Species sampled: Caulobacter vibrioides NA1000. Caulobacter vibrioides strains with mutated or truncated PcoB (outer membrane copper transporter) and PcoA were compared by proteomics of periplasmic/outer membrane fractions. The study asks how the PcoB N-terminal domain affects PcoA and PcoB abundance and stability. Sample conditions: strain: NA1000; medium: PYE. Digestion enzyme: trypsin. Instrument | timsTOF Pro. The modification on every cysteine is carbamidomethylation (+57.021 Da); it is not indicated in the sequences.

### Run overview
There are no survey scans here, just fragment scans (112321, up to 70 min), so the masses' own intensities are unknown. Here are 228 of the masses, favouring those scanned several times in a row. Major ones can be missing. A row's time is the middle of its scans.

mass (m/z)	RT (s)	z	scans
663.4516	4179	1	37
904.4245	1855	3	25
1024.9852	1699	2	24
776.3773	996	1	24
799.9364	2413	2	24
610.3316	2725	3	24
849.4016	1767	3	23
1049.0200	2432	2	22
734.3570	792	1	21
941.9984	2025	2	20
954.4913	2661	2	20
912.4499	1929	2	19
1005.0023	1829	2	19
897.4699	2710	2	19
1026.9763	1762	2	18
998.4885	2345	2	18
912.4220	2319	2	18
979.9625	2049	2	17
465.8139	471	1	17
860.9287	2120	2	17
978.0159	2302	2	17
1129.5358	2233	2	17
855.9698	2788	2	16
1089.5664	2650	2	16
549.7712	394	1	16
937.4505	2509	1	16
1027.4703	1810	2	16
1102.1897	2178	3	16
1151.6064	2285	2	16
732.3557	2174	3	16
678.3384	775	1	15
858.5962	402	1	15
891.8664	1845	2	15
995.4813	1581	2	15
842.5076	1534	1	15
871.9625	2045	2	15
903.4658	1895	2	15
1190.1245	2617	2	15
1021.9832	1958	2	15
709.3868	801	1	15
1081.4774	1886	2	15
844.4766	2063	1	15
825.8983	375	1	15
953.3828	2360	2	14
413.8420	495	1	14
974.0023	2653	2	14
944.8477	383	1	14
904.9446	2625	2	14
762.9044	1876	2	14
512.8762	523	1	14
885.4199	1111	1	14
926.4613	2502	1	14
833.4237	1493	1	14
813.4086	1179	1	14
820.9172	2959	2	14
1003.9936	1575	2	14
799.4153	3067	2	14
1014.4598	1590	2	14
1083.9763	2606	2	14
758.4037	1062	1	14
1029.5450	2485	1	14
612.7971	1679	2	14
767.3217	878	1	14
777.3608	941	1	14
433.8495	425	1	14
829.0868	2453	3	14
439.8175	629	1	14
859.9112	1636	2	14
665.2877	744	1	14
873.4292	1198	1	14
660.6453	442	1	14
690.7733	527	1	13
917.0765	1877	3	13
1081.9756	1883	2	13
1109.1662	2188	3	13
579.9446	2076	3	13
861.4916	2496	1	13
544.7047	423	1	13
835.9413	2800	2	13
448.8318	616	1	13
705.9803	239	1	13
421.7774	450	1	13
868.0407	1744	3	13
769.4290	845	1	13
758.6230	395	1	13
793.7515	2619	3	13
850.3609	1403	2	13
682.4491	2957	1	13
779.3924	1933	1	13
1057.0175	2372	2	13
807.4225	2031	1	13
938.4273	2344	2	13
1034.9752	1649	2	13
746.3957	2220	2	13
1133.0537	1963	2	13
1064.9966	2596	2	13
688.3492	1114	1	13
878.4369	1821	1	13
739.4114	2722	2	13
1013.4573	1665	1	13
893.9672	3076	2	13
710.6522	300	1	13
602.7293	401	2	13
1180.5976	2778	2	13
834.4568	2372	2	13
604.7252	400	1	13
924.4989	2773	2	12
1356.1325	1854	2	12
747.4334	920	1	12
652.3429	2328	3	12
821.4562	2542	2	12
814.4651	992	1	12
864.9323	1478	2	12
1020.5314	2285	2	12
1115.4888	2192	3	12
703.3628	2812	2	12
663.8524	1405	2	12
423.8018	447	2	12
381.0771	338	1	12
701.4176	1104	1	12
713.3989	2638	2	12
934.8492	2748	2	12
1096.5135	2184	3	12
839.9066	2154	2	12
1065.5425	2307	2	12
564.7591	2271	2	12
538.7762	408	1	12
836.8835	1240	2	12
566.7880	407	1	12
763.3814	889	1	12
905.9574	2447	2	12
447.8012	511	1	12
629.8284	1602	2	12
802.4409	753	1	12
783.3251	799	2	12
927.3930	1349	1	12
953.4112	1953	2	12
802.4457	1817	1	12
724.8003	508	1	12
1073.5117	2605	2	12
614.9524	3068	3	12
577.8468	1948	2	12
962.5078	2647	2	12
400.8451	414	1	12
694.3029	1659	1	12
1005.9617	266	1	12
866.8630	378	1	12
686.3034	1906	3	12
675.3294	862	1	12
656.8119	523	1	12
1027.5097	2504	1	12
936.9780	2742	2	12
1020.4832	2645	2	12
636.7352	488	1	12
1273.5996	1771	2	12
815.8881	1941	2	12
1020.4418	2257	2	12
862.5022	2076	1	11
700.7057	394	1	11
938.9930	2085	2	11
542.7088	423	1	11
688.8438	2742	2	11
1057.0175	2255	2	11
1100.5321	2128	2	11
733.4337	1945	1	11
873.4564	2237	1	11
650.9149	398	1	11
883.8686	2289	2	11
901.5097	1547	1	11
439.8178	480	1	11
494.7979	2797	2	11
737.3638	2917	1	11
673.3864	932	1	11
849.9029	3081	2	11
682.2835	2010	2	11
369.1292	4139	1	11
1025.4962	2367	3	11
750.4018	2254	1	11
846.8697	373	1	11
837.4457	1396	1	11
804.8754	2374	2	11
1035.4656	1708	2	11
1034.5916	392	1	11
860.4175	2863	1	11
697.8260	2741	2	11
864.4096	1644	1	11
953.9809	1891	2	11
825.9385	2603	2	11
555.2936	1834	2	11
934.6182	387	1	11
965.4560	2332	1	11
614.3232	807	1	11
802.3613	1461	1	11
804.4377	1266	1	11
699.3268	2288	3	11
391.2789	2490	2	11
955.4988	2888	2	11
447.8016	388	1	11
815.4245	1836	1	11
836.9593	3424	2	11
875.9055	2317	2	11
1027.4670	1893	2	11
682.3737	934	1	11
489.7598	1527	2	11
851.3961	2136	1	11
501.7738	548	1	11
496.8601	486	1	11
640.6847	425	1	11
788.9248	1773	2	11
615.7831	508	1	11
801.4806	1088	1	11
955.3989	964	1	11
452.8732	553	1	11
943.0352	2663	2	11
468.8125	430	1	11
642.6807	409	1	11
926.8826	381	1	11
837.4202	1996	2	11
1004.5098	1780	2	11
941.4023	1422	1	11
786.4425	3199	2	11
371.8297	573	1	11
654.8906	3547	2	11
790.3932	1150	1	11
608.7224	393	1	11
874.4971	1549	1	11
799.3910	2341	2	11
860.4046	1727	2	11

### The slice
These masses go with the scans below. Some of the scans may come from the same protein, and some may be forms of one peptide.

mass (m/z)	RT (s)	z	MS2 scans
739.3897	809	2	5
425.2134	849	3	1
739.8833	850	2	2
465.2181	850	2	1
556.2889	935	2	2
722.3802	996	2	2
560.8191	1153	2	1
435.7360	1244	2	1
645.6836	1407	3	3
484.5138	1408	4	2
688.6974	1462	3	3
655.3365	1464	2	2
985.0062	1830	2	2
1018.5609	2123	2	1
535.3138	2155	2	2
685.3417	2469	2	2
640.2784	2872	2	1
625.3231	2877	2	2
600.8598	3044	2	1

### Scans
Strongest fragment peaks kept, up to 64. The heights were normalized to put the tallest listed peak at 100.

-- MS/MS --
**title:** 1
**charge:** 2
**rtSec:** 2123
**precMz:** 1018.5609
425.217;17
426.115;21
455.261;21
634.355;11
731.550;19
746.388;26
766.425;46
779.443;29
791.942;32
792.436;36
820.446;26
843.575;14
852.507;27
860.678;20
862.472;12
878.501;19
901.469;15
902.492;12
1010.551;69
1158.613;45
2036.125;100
Fragment annotation:
901.469	y8
1158.613	y11
455.261	b4
779.443	b7
878.501	b8
634.355	b6-NH3
2036.125	precursor
425.217	internal-NNPV
Peptide call: LLNNPVQVSVAPQATTVER (prob. 60%)

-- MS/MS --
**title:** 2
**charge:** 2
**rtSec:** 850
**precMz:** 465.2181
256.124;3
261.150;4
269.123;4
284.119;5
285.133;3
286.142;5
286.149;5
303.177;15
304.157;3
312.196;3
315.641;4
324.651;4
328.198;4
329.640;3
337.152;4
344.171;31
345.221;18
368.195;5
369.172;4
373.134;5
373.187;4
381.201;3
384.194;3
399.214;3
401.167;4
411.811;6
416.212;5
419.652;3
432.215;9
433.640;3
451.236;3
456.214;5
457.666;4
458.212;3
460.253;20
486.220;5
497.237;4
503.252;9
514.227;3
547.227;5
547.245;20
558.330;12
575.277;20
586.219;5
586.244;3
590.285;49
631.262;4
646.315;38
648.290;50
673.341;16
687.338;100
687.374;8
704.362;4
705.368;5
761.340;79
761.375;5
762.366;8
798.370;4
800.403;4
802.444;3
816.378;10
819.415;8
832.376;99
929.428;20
Fragment annotation:
345.221	y3
460.253	y4
575.277	y5
646.315	y6
761.340	y7
832.376	y8
284.119	b3
328.198	y3-NH3
337.152	b4-H2O
456.214	precursor-H2O++
929.428	precursor
373.134	internal-ADAD
401.167	internal-ADDV
Peptide call: PADADDVAR (prob. 99%)

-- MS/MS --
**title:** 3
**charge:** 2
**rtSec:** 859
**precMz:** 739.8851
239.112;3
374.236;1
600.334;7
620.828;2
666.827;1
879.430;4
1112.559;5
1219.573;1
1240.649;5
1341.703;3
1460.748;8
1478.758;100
Fragment annotation:
374.236	y4
600.334	y6
1112.559	y11
1240.649	y12
620.828	y12++
1341.703	y13
239.112	b2
879.430	b8
1219.573	b12
666.827	b13++
1478.758	precursor
Peptide call: HTKPTQADPQ[Deamidated]GGIK (prob. 95%)

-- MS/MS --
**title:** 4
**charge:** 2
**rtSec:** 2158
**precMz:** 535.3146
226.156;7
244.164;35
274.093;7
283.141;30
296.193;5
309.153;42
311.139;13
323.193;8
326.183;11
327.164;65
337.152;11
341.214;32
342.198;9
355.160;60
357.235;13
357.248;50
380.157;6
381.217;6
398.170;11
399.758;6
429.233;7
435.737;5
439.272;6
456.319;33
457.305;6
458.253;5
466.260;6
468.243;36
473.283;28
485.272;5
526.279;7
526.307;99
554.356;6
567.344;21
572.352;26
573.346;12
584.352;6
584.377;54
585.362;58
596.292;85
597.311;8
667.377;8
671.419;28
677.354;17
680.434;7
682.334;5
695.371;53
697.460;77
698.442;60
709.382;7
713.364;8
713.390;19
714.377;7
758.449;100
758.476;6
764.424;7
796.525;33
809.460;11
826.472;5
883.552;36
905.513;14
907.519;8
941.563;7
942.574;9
Fragment annotation:
244.164	y2
357.248	y3
456.319	y4
584.377	y5
697.460	y6
796.525	y7
883.552	y8
713.390	b7
826.472	b8
226.156	y2-H2O
567.344	y5-NH3
680.434	y6-NH3
355.160	b4-H2O
468.243	b5-H2O
596.292	b6-H2O
695.371	b7-H2O
905.513	b9-H2O
526.307	precursor-H2O++
Peptide call: Q[Deamidated]GSVLQVLPK (prob. 90%)

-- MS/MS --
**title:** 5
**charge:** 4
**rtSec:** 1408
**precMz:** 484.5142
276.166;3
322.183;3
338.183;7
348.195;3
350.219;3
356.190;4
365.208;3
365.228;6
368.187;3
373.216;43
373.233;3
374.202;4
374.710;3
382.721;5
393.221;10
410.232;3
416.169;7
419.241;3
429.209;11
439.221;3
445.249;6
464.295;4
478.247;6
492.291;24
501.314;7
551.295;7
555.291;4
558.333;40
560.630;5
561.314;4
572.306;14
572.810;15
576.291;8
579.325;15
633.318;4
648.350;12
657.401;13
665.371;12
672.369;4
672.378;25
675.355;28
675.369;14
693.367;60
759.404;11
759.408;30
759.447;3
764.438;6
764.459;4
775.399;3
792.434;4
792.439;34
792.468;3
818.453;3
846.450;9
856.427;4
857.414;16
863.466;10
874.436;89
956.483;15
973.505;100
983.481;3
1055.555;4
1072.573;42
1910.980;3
Fragment annotation:
276.166	y2
373.216	y3
501.314	y4
558.333	y5
672.378	y6
759.408	y7
874.436	y8
973.505	y9
1072.573	y10
572.306	y11++
560.630	y16+++
393.221	b4
492.291	b5
579.325	b6
693.367	b7
792.434	b8
863.466	b9
356.190	y3-NH3
856.427	y8-H2O
857.414	y8-NH3
429.209	y8-NH3++
956.483	y9-NH3
478.247	y9-H2O++
1055.555	y10-NH3
561.314	b6-H2O
675.355	b7-H2O
338.183	b7-H2O++
775.399	b8-NH3
846.450	b9-NH3
365.228	a4
464.295	a5
665.371	a7
764.438	a8
350.219	internal-LHV
572.810	y11++ M+1
Peptide call: AALHVSNVAVVDSNGKPTR (prob. 99%)

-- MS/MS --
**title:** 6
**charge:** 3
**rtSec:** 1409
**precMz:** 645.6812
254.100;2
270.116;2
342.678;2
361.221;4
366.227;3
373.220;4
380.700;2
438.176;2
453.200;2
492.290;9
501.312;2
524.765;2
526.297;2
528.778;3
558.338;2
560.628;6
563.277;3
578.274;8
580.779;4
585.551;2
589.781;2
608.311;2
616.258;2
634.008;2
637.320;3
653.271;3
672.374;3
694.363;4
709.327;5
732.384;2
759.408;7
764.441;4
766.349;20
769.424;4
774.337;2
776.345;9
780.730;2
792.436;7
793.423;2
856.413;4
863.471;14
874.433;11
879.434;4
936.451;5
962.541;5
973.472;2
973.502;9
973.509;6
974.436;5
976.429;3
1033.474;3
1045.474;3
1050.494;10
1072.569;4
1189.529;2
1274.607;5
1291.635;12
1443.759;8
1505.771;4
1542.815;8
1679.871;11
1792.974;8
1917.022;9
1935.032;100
The same neutral mass as scan 5, at another charge and at about the same time. The peaks in common include scan 5's y4, y5, y6, y7, y8, y9, y10 and y16+++.
Fragment annotation:
373.220	y3
501.312	y4
558.338	y5
672.374	y6
759.408	y7
874.433	y8
973.509	y9
1072.569	y10
1443.759	y14
1542.815	y15
1679.871	y16
560.628	y16+++
1792.974	y17
492.290	b5
792.436	b8
863.471	b9
962.541	b10
856.413	y8-H2O
764.441	a8
1935.032	precursor
Peptide call: AALHVSNVAVVDSNGKPTR (prob. 99%)

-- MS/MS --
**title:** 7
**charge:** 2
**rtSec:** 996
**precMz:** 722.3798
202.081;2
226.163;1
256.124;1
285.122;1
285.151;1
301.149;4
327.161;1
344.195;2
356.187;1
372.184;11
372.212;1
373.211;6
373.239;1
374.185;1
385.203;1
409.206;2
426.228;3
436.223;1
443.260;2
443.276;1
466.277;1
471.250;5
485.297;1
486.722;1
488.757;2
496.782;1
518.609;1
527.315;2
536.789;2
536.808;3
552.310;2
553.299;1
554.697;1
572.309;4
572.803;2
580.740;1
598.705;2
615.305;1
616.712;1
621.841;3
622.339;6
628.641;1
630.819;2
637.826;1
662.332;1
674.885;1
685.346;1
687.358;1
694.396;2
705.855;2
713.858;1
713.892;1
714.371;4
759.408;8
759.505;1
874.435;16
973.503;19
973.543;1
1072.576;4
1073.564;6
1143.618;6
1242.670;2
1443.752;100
Relative to scan 6, the neutral mass is about 491.28 Da lighter. Shared peaks include scan 6's y7, y8, y9 and y10. Shifted by that mass: that scan's b9 to 372.184 (b4 here).
Fragment annotation:
759.408	y7
874.435	y8
973.503	y9
1072.576	y10
536.789	y10++
1143.618	y11
572.309	y11++
1242.670	y12
621.841	y12++
202.081	b2
301.149	b3
372.184	b4
471.250	b5
685.346	b7
356.187	y3-NH3
552.310	b6-H2O
553.299	b6-NH3
443.260	a5
713.858	precursor-NH3++
1443.752	precursor
Peptide call: SNVAVVDSNGKPTR (prob. 90%)

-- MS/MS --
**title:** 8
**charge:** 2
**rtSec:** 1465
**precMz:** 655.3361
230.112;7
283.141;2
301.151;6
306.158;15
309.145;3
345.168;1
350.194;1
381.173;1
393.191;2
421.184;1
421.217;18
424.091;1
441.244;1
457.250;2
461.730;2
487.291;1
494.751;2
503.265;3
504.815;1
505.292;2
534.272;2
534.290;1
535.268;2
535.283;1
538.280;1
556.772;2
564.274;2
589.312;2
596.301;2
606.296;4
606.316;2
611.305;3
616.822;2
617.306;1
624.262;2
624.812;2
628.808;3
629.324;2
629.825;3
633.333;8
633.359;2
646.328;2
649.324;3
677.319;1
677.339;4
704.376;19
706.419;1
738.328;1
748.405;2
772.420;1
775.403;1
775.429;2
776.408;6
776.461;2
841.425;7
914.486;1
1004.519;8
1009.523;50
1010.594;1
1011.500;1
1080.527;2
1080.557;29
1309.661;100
Fragment annotation:
306.158	y2
421.184	y3
534.272	y4
633.333	y5
704.376	y6
841.425	y7
421.217	y7++
1009.523	y9
1080.557	y10
230.112	b2
301.151	b3
606.296	b6
677.339	b7
776.408	b8
1004.519	b10
596.301	y11-NH3++
283.141	b3-H2O
381.173	b4-NH3
748.405	a8
646.328	precursor-H2O++
1309.661	precursor
Peptide call: TQAPAHAVLDMR (prob. 99%)

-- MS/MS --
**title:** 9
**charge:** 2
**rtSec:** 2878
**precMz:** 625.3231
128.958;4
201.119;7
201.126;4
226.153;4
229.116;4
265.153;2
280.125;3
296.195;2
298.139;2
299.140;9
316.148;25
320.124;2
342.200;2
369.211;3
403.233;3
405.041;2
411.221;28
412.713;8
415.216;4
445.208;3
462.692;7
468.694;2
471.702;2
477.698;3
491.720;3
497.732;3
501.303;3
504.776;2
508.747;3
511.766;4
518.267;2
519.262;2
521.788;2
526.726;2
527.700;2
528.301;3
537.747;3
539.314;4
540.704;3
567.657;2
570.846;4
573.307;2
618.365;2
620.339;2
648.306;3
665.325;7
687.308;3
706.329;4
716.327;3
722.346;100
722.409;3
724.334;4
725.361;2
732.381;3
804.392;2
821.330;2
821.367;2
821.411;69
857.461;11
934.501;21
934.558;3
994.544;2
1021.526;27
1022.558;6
Fragment annotation:
403.233	y3
518.267	y4
665.325	y5
722.346	y6
821.411	y7
934.501	y8
1021.526	y9
229.116	b2
316.148	b3
528.301	b5
732.381	b7
648.306	y5-NH3
804.392	y7-NH3
298.139	b3-H2O
411.221	b4-H2O
201.126	a2
320.124	internal-GFD
Peptide call: DISLVGFDDIR (prob. 99%)

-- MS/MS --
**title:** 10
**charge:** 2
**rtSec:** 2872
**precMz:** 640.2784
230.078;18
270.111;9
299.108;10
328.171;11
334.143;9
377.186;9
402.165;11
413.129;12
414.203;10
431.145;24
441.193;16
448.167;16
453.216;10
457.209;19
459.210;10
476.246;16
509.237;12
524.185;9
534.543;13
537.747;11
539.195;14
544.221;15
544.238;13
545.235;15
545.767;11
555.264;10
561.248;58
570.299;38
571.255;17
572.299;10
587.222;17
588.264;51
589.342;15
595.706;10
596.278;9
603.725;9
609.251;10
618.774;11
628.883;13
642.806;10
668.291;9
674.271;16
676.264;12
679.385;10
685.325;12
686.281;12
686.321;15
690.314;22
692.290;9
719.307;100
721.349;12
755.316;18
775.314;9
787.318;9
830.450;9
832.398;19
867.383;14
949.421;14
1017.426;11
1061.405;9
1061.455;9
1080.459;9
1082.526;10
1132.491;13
Fragment annotation:
448.167	y4
561.248	y5
692.290	y6
588.264	b5
719.307	b6
832.398	b7
1061.455	b9
1132.491	b10
431.145	y4-NH3
544.221	y5-NH3
674.271	y6-H2O
441.193	internal-DPVE
457.209	internal-PVEM
685.325	internal-PVEMID
Peptide call: FDPVEMIDNAE (prob. 98%)

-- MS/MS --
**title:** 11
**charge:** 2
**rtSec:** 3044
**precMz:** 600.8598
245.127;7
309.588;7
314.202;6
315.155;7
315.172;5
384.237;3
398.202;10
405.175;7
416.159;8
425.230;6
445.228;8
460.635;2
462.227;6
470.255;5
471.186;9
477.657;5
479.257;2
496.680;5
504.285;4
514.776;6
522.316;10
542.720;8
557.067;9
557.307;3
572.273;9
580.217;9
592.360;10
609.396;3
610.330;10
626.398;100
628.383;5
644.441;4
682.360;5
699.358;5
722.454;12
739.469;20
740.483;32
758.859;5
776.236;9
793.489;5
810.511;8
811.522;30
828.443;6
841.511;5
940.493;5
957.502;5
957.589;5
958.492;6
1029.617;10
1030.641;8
Fragment annotation:
626.398	y5
739.469	y6
810.511	y7
957.589	y8
462.227	b5
722.454	y6-NH3
793.489	y7-NH3
557.307	b6-H2O
Peptide call: TAAFALPILQR (prob. 90%)

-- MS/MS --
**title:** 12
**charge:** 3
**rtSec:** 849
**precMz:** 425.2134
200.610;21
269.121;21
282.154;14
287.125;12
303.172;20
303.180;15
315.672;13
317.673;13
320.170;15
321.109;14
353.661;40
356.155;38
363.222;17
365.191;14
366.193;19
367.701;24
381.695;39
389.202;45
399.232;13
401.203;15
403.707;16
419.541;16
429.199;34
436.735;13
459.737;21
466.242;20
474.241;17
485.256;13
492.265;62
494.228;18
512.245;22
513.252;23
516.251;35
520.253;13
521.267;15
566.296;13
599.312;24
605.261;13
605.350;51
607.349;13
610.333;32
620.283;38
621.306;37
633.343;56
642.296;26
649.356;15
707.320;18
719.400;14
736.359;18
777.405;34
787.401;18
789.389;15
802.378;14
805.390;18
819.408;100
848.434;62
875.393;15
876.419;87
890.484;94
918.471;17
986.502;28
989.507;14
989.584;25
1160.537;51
Fragment annotation:
356.155	y3
512.245	y5
875.393	y8
516.251	y9++
1160.537	y10
399.232	b3
633.343	b5
381.695	b6++
819.408	b7
918.471	b8
459.737	b8++
989.507	b9
494.228	y5-H2O
429.199	y8-H2O++
802.378	b7-NH3
401.203	b7-H2O++
605.350	a5
419.541	precursor-NH3+++
365.191	internal-GVAH
Peptide call: LERPHEGVAHE (prob. 99%)

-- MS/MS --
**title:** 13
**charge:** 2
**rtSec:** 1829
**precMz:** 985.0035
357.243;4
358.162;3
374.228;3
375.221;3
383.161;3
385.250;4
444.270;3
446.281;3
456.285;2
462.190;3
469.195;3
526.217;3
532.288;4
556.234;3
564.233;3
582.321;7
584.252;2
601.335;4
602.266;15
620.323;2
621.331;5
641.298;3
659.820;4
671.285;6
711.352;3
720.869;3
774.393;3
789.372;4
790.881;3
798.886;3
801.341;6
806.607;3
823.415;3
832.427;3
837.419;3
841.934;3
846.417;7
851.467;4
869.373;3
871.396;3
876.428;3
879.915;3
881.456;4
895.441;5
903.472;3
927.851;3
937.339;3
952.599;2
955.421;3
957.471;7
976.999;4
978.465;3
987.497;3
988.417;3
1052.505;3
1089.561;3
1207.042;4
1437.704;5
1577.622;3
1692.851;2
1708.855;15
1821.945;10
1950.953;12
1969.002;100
Fragment annotation:
374.228	y3
532.288	y5
582.321	b6
881.456	b9
1052.505	b11
1437.704	b15
1708.855	b18
1821.945	b19
789.372	b17-H2O++
846.417	b18-NH3++
1969.002	precursor
Peptide call: AKPGDLANNGNGQISTGIIE (prob. 85%)

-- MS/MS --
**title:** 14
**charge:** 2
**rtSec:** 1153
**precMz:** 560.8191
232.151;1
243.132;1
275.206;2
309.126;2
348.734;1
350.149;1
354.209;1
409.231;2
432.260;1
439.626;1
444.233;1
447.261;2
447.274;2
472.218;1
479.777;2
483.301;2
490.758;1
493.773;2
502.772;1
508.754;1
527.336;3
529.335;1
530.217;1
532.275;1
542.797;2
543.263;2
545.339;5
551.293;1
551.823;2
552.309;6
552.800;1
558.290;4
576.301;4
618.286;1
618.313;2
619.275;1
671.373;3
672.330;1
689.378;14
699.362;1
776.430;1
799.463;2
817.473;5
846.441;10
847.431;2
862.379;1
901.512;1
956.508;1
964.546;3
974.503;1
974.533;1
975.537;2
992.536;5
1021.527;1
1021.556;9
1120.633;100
Fragment annotation:
275.206	y2
447.261	y4
576.301	y5
689.378	y6
817.473	y7
964.546	y8
1021.556	y9
432.260	b4
545.339	b5
846.441	b8
974.533	b9
558.290	y5-H2O
671.373	y6-H2O
799.463	y7-H2O
502.772	y9-NH3++
527.336	b5-H2O
956.508	b9-H2O
551.823	precursor-H2O++
552.309	precursor-NH3++
1120.633	precursor
Peptide call: VGFKIEGDKK (prob. 99%)

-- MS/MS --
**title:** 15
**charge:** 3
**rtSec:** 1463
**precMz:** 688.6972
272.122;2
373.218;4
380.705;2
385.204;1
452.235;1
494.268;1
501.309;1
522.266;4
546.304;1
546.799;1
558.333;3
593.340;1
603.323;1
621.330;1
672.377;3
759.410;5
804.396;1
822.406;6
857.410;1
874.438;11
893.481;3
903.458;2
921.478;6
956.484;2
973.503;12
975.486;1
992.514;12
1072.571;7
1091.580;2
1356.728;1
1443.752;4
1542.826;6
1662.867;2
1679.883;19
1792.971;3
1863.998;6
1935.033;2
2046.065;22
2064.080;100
Relative to scan 5, this peptide measures about 129.04 Da heavier. Recurring here: scan 5's y3, y4, y5, y6, y7, y8, y9 and y10. Shifted by that mass: that scan's b4 to 522.266 (b5 here), b5 to 621.330 (b6 here), b7 to 822.406 (b8 here), b8 to 921.478 (b9 here), b9 to 992.514 (b10 here).
Fragment annotation:
373.218	y3
501.309	y4
558.333	y5
672.377	y6
759.410	y7
874.438	y8
973.503	y9
1072.571	y10
1356.728	y13
1443.752	y14
1542.826	y15
1679.883	y16
1792.971	y17
1863.998	y18
1935.033	y19
272.122	b3
385.204	b4
522.266	b5
621.330	b6
822.406	b8
921.478	b9
992.514	b10
1091.580	b11
857.410	y8-NH3
956.484	y9-NH3
1662.867	y16-NH3
603.323	b6-H2O
804.396	b8-H2O
903.458	b9-H2O
452.235	b9-H2O++
975.486	b10-NH3
494.268	a5
593.340	a6
893.481	a9
2064.080	precursor
Peptide call: EAALHVSNVAVVDSNGKPTR (prob. 99%)

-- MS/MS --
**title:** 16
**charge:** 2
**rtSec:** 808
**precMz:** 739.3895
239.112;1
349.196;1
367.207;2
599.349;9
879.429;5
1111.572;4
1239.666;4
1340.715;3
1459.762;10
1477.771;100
Compared with scan 3, this peptide measures about 0.99 Da lighter. Recurring here: that scan's b2 and b8. Moved by the same mass: that scan's y6 to 599.349, y11 to 1111.572, y12 to 1239.666, y13 to 1340.715.
Fragment annotation:
599.349	y6
1111.572	y11
1239.666	y12
1340.715	y13
239.112	b2
367.207	b3
879.429	b8
349.196	b3-H2O
1477.771	precursor
Peptide call: HTKPTQADPQGGIK (prob. 90%)

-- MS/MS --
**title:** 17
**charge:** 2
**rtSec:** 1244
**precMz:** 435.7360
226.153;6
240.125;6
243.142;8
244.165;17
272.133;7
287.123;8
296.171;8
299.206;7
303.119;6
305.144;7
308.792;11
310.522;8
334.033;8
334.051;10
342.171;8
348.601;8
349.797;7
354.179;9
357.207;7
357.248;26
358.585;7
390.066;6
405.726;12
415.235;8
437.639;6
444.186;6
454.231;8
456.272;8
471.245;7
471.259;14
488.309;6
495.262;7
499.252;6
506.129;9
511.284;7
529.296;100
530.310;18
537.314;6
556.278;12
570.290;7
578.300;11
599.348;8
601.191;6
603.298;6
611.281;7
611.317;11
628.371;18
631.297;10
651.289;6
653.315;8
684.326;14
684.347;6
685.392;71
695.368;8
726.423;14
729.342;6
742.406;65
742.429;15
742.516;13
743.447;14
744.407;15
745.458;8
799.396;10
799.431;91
Fragment annotation:
244.165	y2
357.248	y3
529.296	y5
628.371	y6
685.392	y7
742.406	y8
799.431	y9
342.171	b5
226.153	y2-H2O
511.284	y5-H2O
Peptide call: AGGGVGDLPK (prob. 99%)

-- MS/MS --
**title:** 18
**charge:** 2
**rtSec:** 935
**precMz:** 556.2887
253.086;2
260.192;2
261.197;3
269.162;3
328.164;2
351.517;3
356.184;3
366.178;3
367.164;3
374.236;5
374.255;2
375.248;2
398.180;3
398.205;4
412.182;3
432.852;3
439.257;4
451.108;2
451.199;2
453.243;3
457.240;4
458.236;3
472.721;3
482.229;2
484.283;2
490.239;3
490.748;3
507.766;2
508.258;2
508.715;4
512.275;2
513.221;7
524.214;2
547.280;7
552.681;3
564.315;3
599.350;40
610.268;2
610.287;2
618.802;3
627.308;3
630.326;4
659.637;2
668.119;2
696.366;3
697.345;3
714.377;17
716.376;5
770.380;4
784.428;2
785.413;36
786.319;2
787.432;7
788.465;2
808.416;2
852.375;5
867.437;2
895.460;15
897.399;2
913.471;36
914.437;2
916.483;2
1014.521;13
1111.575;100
Fragment annotation:
260.192	y2
374.236	y4
599.350	y6
714.377	y7
785.413	y8
913.471	y9
457.240	y9++
1014.521	y10
507.766	y10++
398.205	b4
513.221	b5
610.287	b6
852.375	b9
696.366	y7-H2O
697.345	y7-NH3
895.460	y9-H2O
547.280	precursor-H2O++
1111.575	precursor
412.182	internal-QADP
453.243	internal-PQGGI
Peptide call: PTQADPQGGIK (prob. 99%)

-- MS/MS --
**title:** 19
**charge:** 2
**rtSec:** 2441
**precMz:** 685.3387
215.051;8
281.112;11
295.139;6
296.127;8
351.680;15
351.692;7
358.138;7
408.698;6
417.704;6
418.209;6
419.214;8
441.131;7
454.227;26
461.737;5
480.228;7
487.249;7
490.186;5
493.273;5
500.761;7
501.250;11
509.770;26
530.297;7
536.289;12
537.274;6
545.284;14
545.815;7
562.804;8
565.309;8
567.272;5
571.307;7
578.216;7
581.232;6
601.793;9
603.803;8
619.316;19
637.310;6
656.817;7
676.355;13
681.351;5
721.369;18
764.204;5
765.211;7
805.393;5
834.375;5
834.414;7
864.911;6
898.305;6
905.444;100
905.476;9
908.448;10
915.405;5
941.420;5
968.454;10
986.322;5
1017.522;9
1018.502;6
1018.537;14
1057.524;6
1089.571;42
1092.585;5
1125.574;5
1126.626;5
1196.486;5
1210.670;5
Fragment annotation:
281.112	y2
619.316	b5
834.414	b7
417.704	b7++
905.444	b8
1018.537	b9
509.770	b9++
1089.571	b10
545.284	b10++
351.680	b6-H2O++
408.698	b7-H2O++
500.761	b9-H2O++
501.250	b9-NH3++
536.289	b10-H2O++
418.209	b7++ M+1
Peptide call: RFDTVTNALAFD (prob. 65%)

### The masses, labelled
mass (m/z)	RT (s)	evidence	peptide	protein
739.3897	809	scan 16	HTKPTQADPQGGIK	rplX
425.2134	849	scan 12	LERPHEGVAHE	2-polyprenyl-6-methoxyphenol hydroxylase (A0A0H3C4H9)
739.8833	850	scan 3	HTKPTQADPQ[Deamidated]GGIK	rplX
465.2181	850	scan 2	PADADDVAR	spdR
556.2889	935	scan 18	PTQADPQGGIK	rplX
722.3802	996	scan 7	SNVAVVDSNGKPTR	rplX
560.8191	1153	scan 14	VGFKIEGDKK	rplX
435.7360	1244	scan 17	AGGGVGDLPK	2-polyprenyl-6-methoxyphenol hydroxylase (A0A0H3C4H9)
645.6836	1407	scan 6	AALHVSNVAVVDSNGKPTR	rplX
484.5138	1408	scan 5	AALHVSNVAVVDSNGKPTR	rplX
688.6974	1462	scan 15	EAALHVSNVAVVDSNGKPTR	rplX
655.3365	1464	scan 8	TQAPAHAVLDMR	spdR
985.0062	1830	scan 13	AKPGDLANNGNGQISTGIIE	flgE
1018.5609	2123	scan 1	LLNNPVQVSVAPQATTVER (uncertain)	DEAD-box ATP-dependent RNA helicase RhpA (A0A0H3C5T6), if the peptide is right
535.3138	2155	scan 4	Q[Deamidated]GSVLQVLPK	rplX
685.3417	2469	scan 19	RFDTVTNALAFD (uncertain)	2-polyprenyl-6-methoxyphenol hydroxylase (A0A0H3C4H9), if the peptide is right
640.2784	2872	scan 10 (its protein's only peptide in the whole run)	FDPVEMIDNAE	higA (rests on one peptide)
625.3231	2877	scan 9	DISLVGFDDIR	LacI-family transcriptional regulator (A0A0H3CA26)
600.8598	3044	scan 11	TAAFALPILQR	DEAD-box ATP-dependent RNA helicase RhpA (A0A0H3C5T6)

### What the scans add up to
- Scans 2 and 8: 2 peptides of Two-component receiver protein SpdR (spdR, A0A0H3C6B9). These scans cover residues 55-66 and 115-123 of its 185 residues.
- Scans 3, 4, 5, 6, 7, 14, 15, 16 and 18: 7 peptides of Large ribosomal subunit protein uL24 (rplX, B8H4E5). These scans cover residues 22-31, 46-59 and 62-91 of its 104 residues.
- Scans 12 and 17: 2 peptides of 2-polyprenyl-6-methoxyphenol hydroxylase (CCNA_00106, A0A0H3C4H9). These scans cover residues 211-221 and 405-414 of its 421 residues. Scan 19 may belong here too.